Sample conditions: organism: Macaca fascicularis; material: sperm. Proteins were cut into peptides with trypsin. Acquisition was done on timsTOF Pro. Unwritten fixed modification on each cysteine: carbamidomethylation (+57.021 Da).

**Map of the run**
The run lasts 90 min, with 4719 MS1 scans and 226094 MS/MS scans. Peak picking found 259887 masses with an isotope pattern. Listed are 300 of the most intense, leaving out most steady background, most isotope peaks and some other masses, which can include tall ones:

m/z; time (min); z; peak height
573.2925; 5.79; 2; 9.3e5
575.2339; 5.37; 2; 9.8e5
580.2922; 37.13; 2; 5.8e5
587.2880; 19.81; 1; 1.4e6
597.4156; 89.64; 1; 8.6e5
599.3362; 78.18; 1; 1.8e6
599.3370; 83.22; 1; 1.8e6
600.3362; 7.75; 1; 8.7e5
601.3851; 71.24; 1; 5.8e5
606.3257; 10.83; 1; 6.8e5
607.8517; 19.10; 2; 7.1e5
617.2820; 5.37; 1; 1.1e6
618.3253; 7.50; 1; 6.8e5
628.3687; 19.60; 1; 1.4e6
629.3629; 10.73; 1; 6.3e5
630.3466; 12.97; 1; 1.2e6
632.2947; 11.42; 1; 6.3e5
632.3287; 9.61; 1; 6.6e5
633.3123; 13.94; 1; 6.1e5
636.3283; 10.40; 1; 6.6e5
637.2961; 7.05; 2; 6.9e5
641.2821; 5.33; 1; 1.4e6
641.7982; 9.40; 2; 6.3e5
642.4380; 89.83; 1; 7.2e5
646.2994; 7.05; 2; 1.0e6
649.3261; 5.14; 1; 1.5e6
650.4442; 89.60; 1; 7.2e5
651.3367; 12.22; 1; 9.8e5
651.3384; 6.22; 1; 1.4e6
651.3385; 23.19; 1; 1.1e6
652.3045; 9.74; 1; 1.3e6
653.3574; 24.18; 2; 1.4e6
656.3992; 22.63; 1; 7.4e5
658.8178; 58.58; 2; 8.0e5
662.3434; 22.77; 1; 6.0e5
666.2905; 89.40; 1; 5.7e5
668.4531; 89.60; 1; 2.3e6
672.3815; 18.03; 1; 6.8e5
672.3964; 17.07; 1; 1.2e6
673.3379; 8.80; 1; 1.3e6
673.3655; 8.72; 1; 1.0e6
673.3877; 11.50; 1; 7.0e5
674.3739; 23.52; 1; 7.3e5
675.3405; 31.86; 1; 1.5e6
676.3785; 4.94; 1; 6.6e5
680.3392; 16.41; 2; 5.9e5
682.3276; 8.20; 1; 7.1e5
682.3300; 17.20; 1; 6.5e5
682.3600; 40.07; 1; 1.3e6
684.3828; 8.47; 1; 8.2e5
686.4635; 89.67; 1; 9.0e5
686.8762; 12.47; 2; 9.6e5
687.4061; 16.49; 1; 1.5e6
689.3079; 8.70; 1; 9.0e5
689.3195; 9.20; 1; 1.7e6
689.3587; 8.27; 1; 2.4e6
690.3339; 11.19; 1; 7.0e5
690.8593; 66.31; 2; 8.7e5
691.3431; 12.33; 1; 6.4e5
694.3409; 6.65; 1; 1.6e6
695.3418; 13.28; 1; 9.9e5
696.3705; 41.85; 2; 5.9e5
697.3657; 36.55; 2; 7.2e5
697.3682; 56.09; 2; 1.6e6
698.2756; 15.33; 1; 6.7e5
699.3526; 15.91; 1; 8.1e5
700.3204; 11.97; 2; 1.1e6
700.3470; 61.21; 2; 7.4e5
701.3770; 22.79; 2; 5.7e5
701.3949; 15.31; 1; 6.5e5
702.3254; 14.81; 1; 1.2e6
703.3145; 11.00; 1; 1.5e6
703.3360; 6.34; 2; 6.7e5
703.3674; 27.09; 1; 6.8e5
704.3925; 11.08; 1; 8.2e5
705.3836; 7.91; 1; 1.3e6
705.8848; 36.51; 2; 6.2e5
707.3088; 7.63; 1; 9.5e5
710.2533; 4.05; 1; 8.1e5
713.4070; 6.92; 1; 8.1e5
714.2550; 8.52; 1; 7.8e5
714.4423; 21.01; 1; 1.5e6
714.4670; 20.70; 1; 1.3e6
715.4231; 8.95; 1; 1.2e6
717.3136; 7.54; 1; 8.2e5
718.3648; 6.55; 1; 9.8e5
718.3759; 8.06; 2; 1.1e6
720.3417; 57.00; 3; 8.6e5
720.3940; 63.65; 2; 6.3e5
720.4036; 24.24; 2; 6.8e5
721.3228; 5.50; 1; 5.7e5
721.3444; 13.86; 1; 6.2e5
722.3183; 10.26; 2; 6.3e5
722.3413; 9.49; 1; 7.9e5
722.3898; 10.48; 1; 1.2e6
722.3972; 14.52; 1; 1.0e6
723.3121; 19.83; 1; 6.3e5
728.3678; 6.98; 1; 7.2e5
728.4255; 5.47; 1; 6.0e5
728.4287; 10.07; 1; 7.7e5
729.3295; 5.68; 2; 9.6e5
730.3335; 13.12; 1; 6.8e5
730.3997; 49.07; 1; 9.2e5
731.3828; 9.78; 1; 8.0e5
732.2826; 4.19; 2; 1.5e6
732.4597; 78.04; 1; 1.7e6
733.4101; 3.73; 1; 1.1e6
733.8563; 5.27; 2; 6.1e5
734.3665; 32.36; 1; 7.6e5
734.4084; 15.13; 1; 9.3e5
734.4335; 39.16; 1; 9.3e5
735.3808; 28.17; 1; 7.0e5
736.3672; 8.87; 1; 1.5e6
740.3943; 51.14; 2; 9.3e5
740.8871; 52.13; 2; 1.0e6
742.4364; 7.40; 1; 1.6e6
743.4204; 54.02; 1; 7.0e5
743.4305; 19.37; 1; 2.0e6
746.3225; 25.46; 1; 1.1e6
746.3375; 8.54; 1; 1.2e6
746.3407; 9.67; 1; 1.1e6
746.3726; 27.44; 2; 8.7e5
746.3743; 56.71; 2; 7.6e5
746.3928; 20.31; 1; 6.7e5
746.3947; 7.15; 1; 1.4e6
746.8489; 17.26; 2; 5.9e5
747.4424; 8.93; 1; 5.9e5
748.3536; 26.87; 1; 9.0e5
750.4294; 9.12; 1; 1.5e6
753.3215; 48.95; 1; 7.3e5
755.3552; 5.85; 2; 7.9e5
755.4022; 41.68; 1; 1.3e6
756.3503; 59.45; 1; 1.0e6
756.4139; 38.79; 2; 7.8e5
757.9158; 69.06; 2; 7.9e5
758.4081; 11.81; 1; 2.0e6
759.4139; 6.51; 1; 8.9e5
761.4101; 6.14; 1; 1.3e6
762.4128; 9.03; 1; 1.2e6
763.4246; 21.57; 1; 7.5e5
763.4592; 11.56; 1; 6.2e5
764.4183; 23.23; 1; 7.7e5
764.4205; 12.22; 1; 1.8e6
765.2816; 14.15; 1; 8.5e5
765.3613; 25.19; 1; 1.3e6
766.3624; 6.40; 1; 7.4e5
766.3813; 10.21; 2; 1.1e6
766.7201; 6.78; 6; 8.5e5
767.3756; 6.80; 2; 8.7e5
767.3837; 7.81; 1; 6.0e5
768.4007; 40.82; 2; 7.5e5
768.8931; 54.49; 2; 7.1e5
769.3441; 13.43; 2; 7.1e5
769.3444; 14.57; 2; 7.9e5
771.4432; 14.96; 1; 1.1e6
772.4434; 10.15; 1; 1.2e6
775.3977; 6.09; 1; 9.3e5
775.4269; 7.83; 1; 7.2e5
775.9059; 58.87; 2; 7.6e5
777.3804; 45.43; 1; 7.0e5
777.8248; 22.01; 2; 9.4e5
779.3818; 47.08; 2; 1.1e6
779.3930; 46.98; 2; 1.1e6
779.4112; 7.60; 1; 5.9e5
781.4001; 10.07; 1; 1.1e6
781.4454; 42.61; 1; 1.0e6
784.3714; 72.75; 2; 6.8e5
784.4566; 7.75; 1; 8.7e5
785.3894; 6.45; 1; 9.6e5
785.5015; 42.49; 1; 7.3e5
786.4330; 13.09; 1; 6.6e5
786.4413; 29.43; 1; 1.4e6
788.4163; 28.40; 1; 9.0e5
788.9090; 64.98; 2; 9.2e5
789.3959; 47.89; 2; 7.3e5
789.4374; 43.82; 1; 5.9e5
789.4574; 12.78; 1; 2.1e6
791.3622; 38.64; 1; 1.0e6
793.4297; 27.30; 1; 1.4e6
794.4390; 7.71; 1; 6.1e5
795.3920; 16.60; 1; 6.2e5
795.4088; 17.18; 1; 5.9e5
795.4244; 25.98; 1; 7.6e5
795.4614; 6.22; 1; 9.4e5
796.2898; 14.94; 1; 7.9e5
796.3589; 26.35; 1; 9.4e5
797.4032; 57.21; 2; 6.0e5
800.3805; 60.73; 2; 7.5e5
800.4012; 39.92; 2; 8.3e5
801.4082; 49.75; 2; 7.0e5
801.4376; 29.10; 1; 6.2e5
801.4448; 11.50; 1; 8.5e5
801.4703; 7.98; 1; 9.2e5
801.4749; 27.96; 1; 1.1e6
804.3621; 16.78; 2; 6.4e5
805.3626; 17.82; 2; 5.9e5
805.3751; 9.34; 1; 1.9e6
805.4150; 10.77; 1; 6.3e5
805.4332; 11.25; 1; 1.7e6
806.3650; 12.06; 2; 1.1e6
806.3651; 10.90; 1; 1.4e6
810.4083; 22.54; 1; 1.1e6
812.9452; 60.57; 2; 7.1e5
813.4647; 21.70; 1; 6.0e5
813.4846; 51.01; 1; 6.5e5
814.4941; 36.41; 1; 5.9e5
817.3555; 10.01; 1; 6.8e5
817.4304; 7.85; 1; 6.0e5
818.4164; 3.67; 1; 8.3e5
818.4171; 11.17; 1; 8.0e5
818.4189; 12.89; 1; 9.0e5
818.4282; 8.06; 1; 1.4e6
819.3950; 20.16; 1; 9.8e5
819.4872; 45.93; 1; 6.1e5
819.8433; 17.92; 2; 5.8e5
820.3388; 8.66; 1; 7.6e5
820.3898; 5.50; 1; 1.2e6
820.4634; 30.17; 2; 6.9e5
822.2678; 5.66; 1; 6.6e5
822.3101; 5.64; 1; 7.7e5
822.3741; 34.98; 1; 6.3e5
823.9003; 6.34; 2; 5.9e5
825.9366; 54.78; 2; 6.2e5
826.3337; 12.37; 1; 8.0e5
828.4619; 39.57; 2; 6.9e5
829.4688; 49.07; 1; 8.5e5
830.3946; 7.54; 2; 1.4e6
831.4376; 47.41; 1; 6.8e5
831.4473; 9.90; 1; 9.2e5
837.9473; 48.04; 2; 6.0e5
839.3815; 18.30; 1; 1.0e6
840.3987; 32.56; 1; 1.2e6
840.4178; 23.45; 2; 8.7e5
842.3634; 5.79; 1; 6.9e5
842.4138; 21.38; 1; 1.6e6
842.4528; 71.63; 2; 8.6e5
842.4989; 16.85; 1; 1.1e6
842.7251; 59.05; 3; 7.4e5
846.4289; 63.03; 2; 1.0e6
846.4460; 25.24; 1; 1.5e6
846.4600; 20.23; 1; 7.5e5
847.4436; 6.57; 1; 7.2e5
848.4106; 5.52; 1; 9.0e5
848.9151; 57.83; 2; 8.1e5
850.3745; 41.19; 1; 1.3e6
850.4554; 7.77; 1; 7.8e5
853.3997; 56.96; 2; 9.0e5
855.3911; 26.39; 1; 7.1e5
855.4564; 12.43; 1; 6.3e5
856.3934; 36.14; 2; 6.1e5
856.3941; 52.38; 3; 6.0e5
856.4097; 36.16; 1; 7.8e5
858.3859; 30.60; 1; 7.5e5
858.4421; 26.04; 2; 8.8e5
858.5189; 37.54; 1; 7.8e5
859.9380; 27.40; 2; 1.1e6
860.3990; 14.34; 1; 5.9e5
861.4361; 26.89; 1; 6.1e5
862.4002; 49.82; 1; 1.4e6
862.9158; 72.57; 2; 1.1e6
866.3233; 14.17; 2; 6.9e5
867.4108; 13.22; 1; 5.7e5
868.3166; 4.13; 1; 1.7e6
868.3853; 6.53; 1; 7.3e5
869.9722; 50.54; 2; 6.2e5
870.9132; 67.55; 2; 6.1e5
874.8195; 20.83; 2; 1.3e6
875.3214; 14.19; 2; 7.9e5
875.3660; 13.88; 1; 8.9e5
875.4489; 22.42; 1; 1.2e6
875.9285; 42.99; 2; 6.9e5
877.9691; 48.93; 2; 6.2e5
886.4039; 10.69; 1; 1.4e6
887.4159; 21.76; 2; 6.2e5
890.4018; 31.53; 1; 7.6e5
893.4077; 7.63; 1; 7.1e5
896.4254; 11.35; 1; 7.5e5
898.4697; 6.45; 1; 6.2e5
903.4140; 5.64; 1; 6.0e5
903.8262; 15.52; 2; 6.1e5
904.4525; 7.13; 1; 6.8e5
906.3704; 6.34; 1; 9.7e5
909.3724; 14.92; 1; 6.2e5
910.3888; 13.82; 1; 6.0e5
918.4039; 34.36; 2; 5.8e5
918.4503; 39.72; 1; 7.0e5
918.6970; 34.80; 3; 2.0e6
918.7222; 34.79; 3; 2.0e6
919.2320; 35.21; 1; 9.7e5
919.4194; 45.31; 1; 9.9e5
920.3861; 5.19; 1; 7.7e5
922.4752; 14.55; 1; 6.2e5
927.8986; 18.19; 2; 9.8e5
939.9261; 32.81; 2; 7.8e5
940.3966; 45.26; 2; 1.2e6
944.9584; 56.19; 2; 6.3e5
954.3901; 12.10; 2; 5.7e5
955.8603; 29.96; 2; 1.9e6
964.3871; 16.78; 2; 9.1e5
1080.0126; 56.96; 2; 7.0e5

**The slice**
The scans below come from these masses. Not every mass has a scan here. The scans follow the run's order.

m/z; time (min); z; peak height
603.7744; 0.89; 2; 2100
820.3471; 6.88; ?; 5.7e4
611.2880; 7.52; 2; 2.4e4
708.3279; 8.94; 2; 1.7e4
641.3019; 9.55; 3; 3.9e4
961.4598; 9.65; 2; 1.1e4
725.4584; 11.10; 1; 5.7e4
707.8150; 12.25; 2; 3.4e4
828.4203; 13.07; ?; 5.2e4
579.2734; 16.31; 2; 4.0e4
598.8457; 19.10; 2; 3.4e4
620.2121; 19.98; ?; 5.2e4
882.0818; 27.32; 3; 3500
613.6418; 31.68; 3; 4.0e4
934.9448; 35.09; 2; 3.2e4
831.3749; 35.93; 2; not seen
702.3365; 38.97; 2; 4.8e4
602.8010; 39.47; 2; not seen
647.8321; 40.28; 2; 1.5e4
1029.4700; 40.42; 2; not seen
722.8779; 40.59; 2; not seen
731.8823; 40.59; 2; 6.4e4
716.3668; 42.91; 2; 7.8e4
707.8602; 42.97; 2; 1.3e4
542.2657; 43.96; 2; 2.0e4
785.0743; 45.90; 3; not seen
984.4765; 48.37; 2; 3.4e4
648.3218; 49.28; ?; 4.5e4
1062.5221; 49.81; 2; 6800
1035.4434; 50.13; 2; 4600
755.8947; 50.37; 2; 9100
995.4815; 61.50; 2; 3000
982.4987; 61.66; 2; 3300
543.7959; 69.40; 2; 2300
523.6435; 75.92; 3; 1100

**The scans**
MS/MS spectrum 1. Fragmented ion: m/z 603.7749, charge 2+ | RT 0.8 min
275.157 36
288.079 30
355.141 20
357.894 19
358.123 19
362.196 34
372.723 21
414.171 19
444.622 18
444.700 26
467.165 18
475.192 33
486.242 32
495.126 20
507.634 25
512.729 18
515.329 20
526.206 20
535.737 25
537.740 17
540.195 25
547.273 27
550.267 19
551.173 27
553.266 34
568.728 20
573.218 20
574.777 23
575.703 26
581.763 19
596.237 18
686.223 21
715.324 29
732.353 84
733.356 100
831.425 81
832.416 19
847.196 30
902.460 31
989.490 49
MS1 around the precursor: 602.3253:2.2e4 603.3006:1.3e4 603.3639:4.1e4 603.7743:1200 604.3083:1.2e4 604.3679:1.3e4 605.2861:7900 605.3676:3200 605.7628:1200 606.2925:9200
Ranked matches:
* GCSAVGAQNSQK (probable)
Fragment assignments:
* 362.196 = y3
* 475.192 = b5
* 486.242 = y10-H2O^2
* 715.324 = y7-NH3
* 732.353 = y7
* 831.425 = y8
* 902.460 = y9
* 989.490 = y10

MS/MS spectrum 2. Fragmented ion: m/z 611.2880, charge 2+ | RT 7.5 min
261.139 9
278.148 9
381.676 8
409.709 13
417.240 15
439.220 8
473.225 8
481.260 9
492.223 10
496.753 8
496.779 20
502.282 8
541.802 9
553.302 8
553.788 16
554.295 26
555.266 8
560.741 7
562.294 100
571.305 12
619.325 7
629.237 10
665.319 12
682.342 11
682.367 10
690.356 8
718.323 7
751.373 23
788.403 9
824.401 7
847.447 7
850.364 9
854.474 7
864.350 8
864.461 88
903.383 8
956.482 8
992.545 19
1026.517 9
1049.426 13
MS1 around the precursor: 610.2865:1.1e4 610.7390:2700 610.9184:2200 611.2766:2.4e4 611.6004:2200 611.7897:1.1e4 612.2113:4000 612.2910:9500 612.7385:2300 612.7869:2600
Ranked matches:
* MKIS[+79.9663]QHEIR (confident)
Fragment assignments:
* 417.240 = y3
* 496.779 = y8-H3PO4^2
* 554.295 = y4
* 682.367 = y5
* 751.373 = y6-H3PO4
* 864.461 = y7-H3PO4
* 992.545 = y8-H3PO4

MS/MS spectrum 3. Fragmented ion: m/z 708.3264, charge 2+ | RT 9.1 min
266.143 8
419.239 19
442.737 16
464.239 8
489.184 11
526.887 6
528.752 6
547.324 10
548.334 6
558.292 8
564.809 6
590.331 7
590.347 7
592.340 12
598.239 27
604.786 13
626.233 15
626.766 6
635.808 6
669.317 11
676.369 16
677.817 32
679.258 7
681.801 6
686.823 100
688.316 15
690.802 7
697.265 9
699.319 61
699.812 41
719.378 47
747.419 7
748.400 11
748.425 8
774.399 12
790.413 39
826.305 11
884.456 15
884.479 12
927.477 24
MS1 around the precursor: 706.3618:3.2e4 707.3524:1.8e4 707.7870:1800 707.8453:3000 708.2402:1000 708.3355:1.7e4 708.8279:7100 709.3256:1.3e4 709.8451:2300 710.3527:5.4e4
Ranked matches:
* EETEHAEK[+43.0058]LMR (probable)
Fragment assignments:
* 419.239 = y3
* 464.239 = y7^2
* 489.184 = b4
* 528.752 = y8^2
* 590.331 = y4
* 598.239 = a5
* 626.233 = b5
* 679.258 = b6-H2O
* 697.265 = b6
* 699.319 = precursor-H2O^2
* 699.812 = precursor-NH3^2
* 719.378 = y5
* 790.413 = y6
* 826.305 = b7
* 927.477 = y7

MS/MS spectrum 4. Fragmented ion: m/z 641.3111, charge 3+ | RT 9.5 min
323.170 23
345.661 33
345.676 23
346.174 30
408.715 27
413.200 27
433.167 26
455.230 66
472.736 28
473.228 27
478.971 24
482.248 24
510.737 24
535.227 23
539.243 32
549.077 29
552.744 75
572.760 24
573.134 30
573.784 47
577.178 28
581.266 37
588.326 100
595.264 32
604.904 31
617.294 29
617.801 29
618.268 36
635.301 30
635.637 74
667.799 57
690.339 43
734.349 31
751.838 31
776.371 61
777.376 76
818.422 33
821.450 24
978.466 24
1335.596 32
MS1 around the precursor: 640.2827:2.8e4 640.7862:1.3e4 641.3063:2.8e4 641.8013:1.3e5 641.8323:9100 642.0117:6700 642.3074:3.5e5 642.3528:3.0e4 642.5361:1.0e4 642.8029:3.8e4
Ranked matches:
* RGPSGPHSPACMVPAATTK (probable)
Fragment assignments:
* 455.230 = b5
* 472.736 = b10^2
* 552.744 = b11^2
* 573.784 = y11^2
* 588.326 = y6
* 617.294 = y12^2
* 617.801 = y12^2+i
* 618.268 = b12^2
* 635.301 = precursor-H2O^3
* 635.637 = precursor-NH3^3
* 667.799 = b13^2
* 734.349 = y14^2
* 751.838 = b15^2
* 776.371 = b8
* 818.422 = y8
* 978.466 = y9

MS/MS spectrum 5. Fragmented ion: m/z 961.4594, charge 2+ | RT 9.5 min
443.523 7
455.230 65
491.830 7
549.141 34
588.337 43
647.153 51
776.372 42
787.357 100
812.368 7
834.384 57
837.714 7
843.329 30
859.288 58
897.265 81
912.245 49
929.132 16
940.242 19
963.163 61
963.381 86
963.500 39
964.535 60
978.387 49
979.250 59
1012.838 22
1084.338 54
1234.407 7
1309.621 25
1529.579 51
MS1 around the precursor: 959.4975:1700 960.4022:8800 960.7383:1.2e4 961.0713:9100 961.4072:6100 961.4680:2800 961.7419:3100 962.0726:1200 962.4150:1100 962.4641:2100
The same neutral mass as scan 4, in a different charge state and at about the same time. Shared peaks include that scan's b5, b8 and y6.
Ranked matches:
* RGPSGPHSPACMVPAATTK (possible)
Fragment assignments:
* 455.230 = b5
* 588.337 = y6
* 776.372 = b8
* 787.357 = b16^2

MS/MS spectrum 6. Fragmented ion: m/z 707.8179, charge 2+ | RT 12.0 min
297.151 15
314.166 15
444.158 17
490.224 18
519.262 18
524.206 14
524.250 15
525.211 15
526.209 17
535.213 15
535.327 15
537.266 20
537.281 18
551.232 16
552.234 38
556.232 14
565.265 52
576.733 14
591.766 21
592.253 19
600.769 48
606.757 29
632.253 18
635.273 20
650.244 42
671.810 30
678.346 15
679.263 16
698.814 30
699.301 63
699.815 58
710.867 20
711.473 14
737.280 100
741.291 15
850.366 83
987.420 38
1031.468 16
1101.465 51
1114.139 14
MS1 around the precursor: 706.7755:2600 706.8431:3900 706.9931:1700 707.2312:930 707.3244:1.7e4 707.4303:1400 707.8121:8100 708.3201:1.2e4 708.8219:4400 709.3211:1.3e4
Ranked matches:
* DVVNHLSCDEAR (confident)
Fragment assignments:
* 314.166 = b3
* 490.224 = y4
* 551.232 = y9^2
* 565.265 = b5
* 576.733 = b10-NH3^2
* 591.766 = y10-H2O^2
* 592.253 = y10-NH3^2
* 600.769 = y10^2
* 650.244 = y5
* 678.346 = b6
* 698.814 = precursor-H2O^2
* 699.301 = precursor-NH3^2
* 737.280 = y6
* 850.366 = y7
* 987.420 = y8
* 1101.465 = y9

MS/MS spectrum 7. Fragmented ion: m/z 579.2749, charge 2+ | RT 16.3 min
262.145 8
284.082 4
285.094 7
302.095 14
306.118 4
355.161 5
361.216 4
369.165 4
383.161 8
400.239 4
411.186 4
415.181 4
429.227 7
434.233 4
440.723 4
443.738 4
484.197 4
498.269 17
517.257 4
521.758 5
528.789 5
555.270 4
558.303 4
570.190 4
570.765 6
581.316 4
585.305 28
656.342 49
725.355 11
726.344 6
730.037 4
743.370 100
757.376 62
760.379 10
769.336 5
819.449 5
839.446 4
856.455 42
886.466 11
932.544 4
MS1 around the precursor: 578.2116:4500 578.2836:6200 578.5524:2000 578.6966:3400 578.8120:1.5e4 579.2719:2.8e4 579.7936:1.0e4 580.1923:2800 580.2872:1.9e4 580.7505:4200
Ranked matches:
* DGEISASHVSR (confident)
Fragment assignments:
* 262.145 = y2
* 284.082 = b3-H2O
* 302.095 = b3
* 361.216 = y3
* 383.161 = int SASH
* 415.181 = b4
* 484.197 = b5-H2O
* 498.269 = y4
* 521.758 = y10^2
* 570.765 = precursor-NH3^2
* 585.305 = y5
* 656.342 = y6
* 725.355 = y7-H2O
* 726.344 = y7-NH3
* 743.370 = y7
* 856.455 = y8

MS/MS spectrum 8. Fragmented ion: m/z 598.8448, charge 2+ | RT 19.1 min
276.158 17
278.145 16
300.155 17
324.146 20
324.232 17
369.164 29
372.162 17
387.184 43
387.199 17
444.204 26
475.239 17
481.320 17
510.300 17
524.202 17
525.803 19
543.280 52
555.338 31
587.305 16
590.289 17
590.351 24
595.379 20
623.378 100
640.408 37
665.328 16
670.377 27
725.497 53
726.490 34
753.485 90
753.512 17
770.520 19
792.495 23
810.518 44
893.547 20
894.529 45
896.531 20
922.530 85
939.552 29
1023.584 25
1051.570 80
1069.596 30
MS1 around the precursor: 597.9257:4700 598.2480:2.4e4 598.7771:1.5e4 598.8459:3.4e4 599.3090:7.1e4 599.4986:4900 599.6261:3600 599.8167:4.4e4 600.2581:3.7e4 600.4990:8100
Ranked matches: no confident match

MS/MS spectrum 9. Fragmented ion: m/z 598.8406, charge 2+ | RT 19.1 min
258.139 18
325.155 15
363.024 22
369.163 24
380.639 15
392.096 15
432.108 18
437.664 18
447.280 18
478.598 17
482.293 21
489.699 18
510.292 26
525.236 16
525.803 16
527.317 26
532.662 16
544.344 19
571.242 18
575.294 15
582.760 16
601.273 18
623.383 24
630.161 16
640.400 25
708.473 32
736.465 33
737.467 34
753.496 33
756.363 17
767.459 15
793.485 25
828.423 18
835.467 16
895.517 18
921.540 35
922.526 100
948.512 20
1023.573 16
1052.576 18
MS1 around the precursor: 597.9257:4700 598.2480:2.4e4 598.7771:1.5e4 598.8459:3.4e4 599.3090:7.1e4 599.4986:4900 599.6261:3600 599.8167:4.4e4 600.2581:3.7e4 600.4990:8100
Ranked matches: unknown

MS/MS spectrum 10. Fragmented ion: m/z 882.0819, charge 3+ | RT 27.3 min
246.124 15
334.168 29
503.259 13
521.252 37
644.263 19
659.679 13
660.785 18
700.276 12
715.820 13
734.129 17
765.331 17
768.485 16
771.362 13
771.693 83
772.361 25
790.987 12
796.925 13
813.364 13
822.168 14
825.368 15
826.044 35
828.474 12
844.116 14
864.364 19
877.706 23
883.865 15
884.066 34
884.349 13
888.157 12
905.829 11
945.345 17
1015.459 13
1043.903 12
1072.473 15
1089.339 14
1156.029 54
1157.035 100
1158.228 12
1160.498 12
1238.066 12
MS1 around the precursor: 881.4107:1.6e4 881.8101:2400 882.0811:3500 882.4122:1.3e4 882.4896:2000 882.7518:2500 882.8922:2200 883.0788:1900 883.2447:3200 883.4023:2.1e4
Ranked matches:
* GIYPASNQLDRDCLPEQQQQQR (possible)
Fragment assignments:
* 521.252 = y8^2
* 1156.029 = y19^2

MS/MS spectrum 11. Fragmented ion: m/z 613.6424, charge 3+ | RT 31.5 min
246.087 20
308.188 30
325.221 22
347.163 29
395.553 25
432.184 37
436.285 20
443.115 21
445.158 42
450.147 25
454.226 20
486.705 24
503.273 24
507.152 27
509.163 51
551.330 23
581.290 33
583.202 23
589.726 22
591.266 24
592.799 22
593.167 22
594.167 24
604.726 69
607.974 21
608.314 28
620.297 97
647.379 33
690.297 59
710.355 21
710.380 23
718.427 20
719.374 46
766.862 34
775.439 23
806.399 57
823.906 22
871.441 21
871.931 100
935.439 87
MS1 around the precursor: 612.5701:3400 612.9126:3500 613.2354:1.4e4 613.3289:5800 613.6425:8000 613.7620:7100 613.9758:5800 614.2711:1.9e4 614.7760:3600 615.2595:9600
Ranked matches:
* PPIKPNAGEESVMNLDK (confident)
Fragment assignments:
* 308.188 = b3
* 432.184 = int SVMN
* 436.285 = b4
* 581.290 = y16^3
* 607.974 = precursor-NH3^3
* 608.314 = precursor-NH3^3+i
* 620.297 = y5
* 647.379 = b6
* 718.427 = b7
* 719.374 = y6
* 775.439 = b8
* 806.399 = y7
* 871.441 = y16^2
* 935.439 = y8

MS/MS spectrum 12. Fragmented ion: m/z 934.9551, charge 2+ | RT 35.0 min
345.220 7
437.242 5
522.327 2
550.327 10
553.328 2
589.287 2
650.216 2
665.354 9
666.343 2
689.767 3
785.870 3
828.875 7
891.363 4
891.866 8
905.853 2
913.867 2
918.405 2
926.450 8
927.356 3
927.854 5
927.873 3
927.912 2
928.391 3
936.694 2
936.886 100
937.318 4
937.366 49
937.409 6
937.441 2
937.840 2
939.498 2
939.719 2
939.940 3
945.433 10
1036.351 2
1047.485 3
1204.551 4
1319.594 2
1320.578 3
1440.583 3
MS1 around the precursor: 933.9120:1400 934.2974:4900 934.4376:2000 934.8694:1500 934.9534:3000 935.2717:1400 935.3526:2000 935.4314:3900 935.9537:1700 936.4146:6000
Ranked matches:
* LVSHLDGTTPVCEDIGR (probable)
Fragment assignments:
* 345.220 = y3
* 437.242 = b4
* 550.327 = b5
* 589.287 = y5
* 665.354 = b6
* 828.875 = y15^2
* 945.433 = y8
* 1204.551 = y11

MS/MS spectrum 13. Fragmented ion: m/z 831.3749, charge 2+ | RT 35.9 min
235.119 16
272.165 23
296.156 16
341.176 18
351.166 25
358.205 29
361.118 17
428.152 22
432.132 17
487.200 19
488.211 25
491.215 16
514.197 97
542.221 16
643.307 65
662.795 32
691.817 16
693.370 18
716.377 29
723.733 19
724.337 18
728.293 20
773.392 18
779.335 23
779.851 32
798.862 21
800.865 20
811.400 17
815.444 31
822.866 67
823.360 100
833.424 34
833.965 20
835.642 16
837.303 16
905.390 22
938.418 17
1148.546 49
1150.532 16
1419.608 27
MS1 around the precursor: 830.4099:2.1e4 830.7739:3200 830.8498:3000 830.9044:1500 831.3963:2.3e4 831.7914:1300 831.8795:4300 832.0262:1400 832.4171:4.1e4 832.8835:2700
Ranked matches:
* NFDHPIFCCLNPK (probable)
Fragment assignments:
* 341.176 = y3-NH3
* 358.205 = y3
* 514.197 = b4
* 643.307 = y10^2
* 691.817 = y11-H2O^2
* 724.337 = b6
* 822.866 = precursor-NH3^2
* 938.418 = y7
* 1148.546 = y9

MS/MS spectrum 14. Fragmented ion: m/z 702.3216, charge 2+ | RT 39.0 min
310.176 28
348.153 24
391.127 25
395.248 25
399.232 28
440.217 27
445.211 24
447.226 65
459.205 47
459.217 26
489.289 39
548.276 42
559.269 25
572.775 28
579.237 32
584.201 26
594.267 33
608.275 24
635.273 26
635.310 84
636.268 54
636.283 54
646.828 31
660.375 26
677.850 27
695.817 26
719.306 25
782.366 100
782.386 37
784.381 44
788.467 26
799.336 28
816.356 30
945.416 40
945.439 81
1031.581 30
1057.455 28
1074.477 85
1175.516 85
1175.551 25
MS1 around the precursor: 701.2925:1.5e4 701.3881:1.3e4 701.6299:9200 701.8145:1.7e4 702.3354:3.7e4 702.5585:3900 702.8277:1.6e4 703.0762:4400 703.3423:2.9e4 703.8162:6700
Ranked matches:
* DLTEYFSTHYK (confident)
Fragment assignments:
* 310.176 = y2
* 447.226 = y3
* 459.205 = b4
* 548.276 = y4
* 635.310 = y5
* 782.386 = y6
* 945.439 = y7
* 1057.455 = y8-NH3
* 1074.477 = y8
* 1175.551 = y9

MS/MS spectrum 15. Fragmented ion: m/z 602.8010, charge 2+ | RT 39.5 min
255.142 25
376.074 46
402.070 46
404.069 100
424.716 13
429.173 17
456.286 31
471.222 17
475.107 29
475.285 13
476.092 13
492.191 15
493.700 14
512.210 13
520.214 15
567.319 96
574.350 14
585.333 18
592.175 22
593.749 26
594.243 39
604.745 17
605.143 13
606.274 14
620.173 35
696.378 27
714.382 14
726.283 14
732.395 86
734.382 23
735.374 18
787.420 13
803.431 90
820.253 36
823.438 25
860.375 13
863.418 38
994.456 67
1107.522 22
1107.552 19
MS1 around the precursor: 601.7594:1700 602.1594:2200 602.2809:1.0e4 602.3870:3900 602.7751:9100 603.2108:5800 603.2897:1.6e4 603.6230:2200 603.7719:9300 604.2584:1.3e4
Ranked matches:
* PLMECVQVTK (confident)
Fragment assignments:
* 471.222 = b4
* 475.285 = y4
* 574.350 = y5
* 734.382 = y6
* 863.418 = y7
* 994.456 = y8
* 1107.552 = y9

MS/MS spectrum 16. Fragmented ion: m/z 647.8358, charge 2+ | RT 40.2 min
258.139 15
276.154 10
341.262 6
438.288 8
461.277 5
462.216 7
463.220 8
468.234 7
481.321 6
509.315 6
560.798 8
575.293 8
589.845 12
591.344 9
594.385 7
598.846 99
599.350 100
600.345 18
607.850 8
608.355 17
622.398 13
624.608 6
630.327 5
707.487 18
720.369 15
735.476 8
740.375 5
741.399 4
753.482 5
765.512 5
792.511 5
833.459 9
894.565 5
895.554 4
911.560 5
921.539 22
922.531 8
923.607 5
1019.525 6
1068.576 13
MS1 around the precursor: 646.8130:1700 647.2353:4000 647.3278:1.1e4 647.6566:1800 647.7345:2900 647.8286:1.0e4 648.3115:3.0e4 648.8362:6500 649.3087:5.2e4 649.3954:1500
Ranked matches:
* RLVS[+79.9663]ALIGEEK (probable)
Fragment assignments:
* 258.139 = y2-H2O
* 276.154 = y2
* 341.262 = a3
* 461.277 = b9-H3PO4^2
* 462.216 = y4
* 509.315 = b5-H3PO4
* 575.293 = y5
* 598.846 = precursor-H3PO4^2
* 599.350 = precursor-H3PO4^2+i
* 622.398 = b6-H3PO4
* 720.369 = b6
* 735.476 = b7-H3PO4
* 792.511 = b8-H3PO4
* 833.459 = b7
* 921.539 = b9-H3PO4
* 1019.525 = b9

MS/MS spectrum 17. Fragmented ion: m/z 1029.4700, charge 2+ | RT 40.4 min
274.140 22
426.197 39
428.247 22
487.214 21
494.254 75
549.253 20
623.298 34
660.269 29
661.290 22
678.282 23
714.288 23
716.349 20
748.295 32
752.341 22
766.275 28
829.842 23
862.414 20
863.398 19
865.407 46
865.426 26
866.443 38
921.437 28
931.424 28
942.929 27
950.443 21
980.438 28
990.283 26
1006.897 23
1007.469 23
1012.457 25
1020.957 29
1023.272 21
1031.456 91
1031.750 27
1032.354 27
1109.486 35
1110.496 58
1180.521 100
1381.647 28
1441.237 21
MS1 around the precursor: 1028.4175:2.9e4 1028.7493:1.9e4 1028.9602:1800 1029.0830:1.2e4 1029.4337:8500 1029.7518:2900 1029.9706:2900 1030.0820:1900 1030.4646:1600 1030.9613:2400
Ranked matches:
* SSVSTSESIAEDLEEPSYK (confident)
Fragment assignments:
* 274.140 = b3
* 494.254 = y4
* 549.253 = b6
* 623.298 = y5
* 660.269 = b7-H2O
* 678.282 = b7
* 752.341 = y6
* 865.426 = y7
* 931.424 = b10-H2O
* 980.438 = y8
* 1020.957 = precursor-NH3^2
* 1109.486 = y9
* 1180.521 = y10

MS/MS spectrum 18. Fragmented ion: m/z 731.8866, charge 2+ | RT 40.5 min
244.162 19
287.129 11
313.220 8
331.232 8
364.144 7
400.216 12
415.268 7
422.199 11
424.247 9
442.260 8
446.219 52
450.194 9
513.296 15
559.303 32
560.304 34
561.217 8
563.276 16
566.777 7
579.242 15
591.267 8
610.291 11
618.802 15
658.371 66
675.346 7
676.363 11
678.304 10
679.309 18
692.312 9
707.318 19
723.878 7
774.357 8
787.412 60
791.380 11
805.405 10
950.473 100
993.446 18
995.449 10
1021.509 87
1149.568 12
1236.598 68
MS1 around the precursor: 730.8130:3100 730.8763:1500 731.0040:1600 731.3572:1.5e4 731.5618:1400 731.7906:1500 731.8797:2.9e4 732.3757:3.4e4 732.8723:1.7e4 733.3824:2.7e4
Ranked matches:
* LISQAYEVLSDPK (confident)
Fragment assignments:
* 244.162 = y2
* 287.129 = int SQA
* 364.144 = int AYE
* 400.216 = int ISQA
* 424.247 = b4-H2O
* 442.260 = b4
* 446.219 = y4
* 450.194 = int SQAY
* 513.296 = b5
* 559.303 = y5
* 566.777 = y10-NH3^2
* 610.291 = y11-NH3^2
* 618.802 = y11^2
* 658.371 = y6
* 675.346 = y12^2
* 676.363 = b6
* 787.412 = y7
* 805.405 = b7
* 950.473 = y8
* 1021.509 = y9
* 1149.568 = y10
* 1236.598 = y11

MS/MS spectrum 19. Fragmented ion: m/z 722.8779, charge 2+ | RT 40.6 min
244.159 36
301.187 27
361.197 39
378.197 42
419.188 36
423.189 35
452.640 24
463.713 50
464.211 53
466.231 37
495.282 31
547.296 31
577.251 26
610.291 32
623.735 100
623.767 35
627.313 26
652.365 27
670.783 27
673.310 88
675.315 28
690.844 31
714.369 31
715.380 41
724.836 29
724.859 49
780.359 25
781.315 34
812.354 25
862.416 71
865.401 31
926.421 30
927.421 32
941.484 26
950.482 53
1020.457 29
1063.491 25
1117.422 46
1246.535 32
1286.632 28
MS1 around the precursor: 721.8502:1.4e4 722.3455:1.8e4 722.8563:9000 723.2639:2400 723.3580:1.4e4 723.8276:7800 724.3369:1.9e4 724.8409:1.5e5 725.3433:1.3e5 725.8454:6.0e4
Ranked matches: unassigned

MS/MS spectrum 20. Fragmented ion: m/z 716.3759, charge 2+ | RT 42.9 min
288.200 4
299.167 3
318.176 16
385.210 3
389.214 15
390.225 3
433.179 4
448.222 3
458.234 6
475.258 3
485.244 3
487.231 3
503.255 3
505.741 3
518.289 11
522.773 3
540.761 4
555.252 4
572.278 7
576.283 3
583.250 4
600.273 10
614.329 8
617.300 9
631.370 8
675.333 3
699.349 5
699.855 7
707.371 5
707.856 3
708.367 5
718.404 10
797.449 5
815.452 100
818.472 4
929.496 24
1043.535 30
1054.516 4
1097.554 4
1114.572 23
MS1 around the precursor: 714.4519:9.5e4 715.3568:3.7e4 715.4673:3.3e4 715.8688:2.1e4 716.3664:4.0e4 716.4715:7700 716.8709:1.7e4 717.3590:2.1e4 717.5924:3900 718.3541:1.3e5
Ranked matches:
* GFLANNPSLTEIR (confident)
Fragment assignments:
* 288.200 = y2
* 299.167 = int LAN
* 318.176 = b3
* 389.214 = b4
* 475.258 = a5
* 485.244 = b5-H2O
* 503.255 = b5
* 518.289 = y4
* 600.273 = b6-NH3
* 614.329 = y11^2
* 617.300 = b6
* 631.370 = y5
* 707.371 = precursor-H2O^2
* 707.856 = precursor-NH3^2
* 718.404 = y6
* 797.449 = y7-H2O
* 815.452 = y7
* 929.496 = y8
* 1043.535 = y9
* 1097.554 = y10-NH3
* 1114.572 = y10

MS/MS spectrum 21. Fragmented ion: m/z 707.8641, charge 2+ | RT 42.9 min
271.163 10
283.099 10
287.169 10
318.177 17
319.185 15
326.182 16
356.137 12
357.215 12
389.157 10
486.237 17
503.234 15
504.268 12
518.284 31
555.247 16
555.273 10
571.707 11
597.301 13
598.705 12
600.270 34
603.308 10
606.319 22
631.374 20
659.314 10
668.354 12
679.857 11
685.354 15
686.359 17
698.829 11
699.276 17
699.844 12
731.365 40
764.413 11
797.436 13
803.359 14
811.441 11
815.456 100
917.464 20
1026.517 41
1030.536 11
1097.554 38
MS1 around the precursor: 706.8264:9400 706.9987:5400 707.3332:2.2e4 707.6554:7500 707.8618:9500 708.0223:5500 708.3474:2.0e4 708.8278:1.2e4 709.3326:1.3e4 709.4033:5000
Ranked matches:
* GFLAN[-17.0265]NPSLTEIR (unlikely)
* GFLANN[-17.0265]PSLTEIR (unlikely)
Too few site-determining ions to place the modification firmly.
Fragment assignments (first sequence):
* 318.177 = b3
* 486.237 = b5
* 518.284 = y4
* 597.301 = y11-NH3^2
* 600.270 = b6
* 631.374 = y5
* 797.436 = y7-H2O
* 815.456 = y7
* 1026.517 = y9
* 1097.554 = y10

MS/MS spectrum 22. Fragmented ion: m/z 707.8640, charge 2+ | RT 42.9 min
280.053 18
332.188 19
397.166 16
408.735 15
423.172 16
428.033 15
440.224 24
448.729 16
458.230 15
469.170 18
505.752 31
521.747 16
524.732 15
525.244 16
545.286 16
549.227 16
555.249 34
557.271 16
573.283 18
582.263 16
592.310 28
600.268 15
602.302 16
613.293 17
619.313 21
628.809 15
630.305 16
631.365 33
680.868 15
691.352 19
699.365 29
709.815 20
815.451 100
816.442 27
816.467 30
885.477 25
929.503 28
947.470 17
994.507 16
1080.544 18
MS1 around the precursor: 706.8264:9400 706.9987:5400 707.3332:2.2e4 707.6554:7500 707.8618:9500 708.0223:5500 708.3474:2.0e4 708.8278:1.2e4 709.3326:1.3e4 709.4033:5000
Ranked matches: unknown

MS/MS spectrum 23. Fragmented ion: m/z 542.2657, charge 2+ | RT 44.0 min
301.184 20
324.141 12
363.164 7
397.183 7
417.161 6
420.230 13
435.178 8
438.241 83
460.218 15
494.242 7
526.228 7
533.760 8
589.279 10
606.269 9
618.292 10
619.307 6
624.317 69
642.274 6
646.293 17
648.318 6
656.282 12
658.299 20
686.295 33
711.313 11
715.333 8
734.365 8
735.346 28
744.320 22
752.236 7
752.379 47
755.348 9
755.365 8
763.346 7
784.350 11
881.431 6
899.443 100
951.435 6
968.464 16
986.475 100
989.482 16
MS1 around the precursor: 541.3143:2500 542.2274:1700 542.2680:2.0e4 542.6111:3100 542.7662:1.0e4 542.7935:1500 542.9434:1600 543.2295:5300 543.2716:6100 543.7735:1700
Ranked matches:
* PSFQWHGPK (confident)
Fragment assignments:
* 301.184 = y3
* 324.141 = int WH
* 363.164 = int SFQ
* 420.230 = y4-H2O
* 438.241 = y4
* 460.218 = b4
* 533.760 = precursor-NH3^2
* 624.317 = y5
* 646.293 = b5
* 735.346 = y6-NH3
* 752.379 = y6
* 899.443 = y7
* 968.464 = y8-H2O
* 986.475 = y8

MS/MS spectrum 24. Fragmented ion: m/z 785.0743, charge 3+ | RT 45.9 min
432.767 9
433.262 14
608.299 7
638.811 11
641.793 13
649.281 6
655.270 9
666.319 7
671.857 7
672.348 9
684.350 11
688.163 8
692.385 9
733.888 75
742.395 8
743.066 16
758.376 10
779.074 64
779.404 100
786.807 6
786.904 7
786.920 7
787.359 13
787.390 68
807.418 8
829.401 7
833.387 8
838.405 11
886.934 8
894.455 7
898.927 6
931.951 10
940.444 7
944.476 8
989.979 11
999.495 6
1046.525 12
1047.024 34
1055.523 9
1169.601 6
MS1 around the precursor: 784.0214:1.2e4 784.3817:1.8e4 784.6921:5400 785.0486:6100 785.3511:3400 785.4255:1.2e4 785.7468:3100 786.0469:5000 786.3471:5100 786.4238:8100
Ranked matches:
* EPLKLEDSVAYEDHGITVLPK (probable)
Fragment assignments:
* 432.767 = y8^2
* 671.857 = y12^2
* 692.385 = b6-H2O
* 779.074 = precursor-H2O^3
* 779.404 = precursor-NH3^3
* 807.418 = b7-H2O
* 833.387 = b15-H2O^2
* 886.934 = y16^2
* 894.455 = b8-H2O
* 898.927 = b16^2
* 940.444 = b17-H2O^2
* 989.979 = b18-H2O^2
* 1046.525 = b19-H2O^2
* 1047.024 = b19-NH3^2
* 1055.523 = b19^2

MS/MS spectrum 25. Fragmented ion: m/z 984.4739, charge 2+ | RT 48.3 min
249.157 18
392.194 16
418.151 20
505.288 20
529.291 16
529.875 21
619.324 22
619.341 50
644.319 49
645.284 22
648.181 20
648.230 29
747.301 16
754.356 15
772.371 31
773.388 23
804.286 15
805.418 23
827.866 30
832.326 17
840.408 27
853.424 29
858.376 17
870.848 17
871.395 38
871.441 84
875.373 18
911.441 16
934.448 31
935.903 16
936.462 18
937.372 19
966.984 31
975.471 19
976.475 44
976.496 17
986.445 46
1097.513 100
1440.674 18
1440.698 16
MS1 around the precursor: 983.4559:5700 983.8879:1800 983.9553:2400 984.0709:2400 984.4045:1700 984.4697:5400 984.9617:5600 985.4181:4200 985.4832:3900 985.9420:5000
Ranked matches:
* LISGGTDGAVYEWNLSTGK (confident)
Fragment assignments:
* 505.288 = y5
* 529.291 = b6
* 619.341 = y6
* 644.319 = b7
* 754.356 = b9-H2O
* 772.371 = b9
* 805.418 = y7
* 827.866 = y16^2
* 853.424 = b10-H2O
* 871.395 = y17^2
* 871.441 = b10
* 934.448 = y8
* 975.471 = precursor-H2O^2
* 1097.513 = y9

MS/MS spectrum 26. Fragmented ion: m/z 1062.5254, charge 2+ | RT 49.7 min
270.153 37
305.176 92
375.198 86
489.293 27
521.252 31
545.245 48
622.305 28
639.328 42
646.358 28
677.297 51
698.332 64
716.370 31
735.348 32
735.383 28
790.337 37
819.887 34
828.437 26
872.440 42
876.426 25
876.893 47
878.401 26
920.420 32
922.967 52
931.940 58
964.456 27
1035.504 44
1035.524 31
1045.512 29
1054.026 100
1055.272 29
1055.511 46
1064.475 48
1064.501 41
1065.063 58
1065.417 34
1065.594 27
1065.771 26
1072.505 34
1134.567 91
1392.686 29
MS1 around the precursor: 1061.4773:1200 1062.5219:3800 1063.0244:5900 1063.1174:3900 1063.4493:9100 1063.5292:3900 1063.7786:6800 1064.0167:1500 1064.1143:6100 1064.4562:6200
Ranked matches:
* NFIIGTSDAAVYHLTTDGTK (probable)
Fragment assignments:
* 305.176 = y3
* 375.198 = b3
* 521.252 = y5
* 622.305 = y6
* 646.358 = b6
* 735.383 = y7
* 872.440 = y8
* 922.967 = y18-H2O^2
* 1035.504 = y9
* 1054.026 = precursor-NH3^2
* 1134.567 = y10

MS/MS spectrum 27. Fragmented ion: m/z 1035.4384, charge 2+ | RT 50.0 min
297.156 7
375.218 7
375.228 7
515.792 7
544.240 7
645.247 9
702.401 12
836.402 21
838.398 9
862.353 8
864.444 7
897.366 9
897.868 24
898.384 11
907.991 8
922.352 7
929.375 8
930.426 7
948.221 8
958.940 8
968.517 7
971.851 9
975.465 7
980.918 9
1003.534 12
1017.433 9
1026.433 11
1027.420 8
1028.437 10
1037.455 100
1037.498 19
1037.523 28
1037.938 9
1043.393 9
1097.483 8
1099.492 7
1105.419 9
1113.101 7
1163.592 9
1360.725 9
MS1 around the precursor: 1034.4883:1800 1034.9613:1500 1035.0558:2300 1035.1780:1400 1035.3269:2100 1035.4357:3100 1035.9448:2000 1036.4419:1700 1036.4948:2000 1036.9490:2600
Ranked matches:
* YLMSSDFNEM[+15.9949]STCIIDK (possible)
* YLM[+15.9949]SSDFNEMSTCIIDK (unlikely)
Too few site-determining ions to place the modification firmly.
Fragment assignments (first sequence):
* 375.228 = y3
* 836.402 = y7
* 897.366 = y15^2
* 1026.433 = precursor-H2O^2

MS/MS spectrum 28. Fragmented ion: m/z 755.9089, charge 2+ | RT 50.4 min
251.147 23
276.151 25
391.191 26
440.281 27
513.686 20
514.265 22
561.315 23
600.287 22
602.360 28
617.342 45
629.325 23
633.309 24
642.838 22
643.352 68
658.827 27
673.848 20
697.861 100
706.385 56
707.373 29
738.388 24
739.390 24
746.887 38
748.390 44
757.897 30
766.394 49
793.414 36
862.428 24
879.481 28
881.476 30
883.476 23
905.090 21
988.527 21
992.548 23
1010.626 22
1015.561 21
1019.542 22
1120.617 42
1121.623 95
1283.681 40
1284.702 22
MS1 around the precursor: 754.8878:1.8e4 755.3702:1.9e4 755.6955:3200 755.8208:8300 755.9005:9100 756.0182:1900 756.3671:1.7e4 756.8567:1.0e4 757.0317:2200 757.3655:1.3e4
Ranked matches:
* VQYAGLLHHLTMK (confident)
Fragment assignments:
* 391.191 = b3
* 617.342 = b11^2
* 673.848 = b12-H2O^2
* 697.861 = y12-NH3^2
* 706.385 = y12^2
* 748.390 = y6-H2O
* 766.394 = y6
* 879.481 = y7
* 992.548 = y8
* 1019.542 = b9
* 1120.617 = y10
* 1283.681 = y11

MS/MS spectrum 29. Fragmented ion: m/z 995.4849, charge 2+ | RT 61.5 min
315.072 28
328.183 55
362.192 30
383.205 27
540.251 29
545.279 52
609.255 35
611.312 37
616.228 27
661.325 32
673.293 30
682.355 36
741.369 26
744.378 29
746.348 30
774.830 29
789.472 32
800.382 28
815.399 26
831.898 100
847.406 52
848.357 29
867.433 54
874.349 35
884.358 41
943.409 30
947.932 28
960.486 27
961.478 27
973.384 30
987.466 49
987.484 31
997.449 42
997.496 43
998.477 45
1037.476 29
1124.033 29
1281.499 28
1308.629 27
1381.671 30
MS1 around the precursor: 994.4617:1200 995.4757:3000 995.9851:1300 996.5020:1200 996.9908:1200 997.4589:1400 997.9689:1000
Ranked matches:
* IDVPWAGQYITSNPCIR (confident)
Fragment assignments:
* 328.183 = b3
* 383.205 = int VPW
* 540.251 = int PWAGQ
* 545.279 = y4
* 611.312 = b5
* 682.355 = b6
* 746.348 = y6
* 831.898 = y14^2
* 847.406 = y7
* 867.433 = b8
* 960.486 = y8
* 1308.629 = y11

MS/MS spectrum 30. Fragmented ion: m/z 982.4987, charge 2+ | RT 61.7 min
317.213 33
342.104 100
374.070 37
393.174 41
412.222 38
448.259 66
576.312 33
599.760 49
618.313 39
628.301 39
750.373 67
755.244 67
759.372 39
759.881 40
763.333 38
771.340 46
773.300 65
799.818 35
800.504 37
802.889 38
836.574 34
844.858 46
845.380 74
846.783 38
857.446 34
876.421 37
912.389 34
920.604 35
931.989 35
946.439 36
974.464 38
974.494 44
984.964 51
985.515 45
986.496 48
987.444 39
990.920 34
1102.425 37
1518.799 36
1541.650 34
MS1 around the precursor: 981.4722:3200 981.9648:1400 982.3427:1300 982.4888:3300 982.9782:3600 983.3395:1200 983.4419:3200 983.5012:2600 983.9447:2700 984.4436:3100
Ranked matches:
* IVFSPEEAK[+43.0058]AVSSQMIGK (unlikely)
Fragment assignments:
* 317.213 = y3
* 448.259 = y4
* 576.312 = y5
* 750.373 = y7
* 759.372 = y14^2
* 802.889 = y15^2
* 876.421 = y16^2

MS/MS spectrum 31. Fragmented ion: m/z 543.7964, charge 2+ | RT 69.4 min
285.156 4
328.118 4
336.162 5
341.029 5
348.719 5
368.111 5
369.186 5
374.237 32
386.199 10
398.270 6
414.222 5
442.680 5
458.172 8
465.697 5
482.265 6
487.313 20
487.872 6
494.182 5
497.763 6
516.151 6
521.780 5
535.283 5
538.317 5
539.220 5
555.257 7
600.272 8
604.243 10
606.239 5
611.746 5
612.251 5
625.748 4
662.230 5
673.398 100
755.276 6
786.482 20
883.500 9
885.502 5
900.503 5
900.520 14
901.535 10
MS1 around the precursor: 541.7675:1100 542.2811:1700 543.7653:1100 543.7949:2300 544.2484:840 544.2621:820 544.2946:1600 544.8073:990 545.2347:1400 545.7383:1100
Ranked matches:
* GENIWLGGIK (confident)
Fragment assignments:
* 374.237 = y4
* 535.283 = precursor-NH3^2
* 600.272 = b5
* 673.398 = y6
* 786.482 = y7
* 883.500 = y8-NH3
* 900.520 = y8

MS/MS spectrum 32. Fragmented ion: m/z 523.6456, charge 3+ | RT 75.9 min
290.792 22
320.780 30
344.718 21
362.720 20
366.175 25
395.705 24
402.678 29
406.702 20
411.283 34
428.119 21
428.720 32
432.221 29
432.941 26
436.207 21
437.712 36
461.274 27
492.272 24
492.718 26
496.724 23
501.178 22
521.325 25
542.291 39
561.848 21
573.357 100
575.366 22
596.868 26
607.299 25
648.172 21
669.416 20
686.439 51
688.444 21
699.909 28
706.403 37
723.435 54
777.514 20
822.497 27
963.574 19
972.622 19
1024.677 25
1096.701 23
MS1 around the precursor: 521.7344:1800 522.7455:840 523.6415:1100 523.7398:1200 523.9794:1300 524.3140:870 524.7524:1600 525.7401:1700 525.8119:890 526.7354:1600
Ranked matches:
* GLYPAPLK[+43.0058]IIDVVK (unlikely)
* [+43.0058]-GLYPAPLKIIDVVK (unlikely)
Too few site-determining ions to place the modification firmly.
Fragment assignments (first sequence):
* 573.357 = y5
* 669.416 = y6-NH3
* 686.439 = y6
* 699.909 = y12^2

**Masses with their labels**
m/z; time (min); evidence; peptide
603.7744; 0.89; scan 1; GCSAVGAQNSQK
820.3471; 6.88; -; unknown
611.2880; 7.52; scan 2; MKIS[+79.9663]QHEIR
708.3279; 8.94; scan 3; EETEHAEK[+43.0058]LMR
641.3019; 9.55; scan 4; RGPSGPHSPACMVPAATTK
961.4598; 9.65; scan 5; RGPSGPHSPACMVPAATTK (uncertain)
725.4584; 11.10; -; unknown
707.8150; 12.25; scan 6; DVVNHLSCDEAR
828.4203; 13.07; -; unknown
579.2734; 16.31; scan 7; DGEISASHVSR
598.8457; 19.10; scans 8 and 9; unknown
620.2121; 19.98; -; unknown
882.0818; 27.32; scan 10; GIYPASNQLDRDCLPEQQQQQR (uncertain)
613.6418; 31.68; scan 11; PPIKPNAGEESVMNLDK
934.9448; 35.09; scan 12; LVSHLDGTTPVCEDIGR
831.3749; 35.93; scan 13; NFDHPIFCCLNPK
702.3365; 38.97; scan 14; DLTEYFSTHYK
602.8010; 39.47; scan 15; PLMECVQVTK
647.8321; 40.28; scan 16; RLVS[+79.9663]ALIGEEK
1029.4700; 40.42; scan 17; SSVSTSESIAEDLEEPSYK
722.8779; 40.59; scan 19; unknown
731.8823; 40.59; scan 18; LISQAYEVLSDPK
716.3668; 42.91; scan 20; GFLANNPSLTEIR
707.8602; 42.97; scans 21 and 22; GFLAN[-17.0265]NPSLTEIR (only a guess)
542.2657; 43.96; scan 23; PSFQWHGPK
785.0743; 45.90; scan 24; EPLKLEDSVAYEDHGITVLPK
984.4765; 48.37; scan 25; LISGGTDGAVYEWNLSTGK
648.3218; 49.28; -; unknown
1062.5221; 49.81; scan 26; NFIIGTSDAAVYHLTTDGTK
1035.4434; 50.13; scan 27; YLMSSDFNEM[+15.9949]STCIIDK (only a guess)
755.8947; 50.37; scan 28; VQYAGLLHHLTMK
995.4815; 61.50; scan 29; IDVPWAGQYITSNPCIR
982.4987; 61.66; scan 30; IVFSPEEAK[+43.0058]AVSSQMIGK (only a guess)
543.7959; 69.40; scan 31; GENIWLGGIK
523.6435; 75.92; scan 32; GLYPAPLK[+43.0058]IIDVVK (only a guess)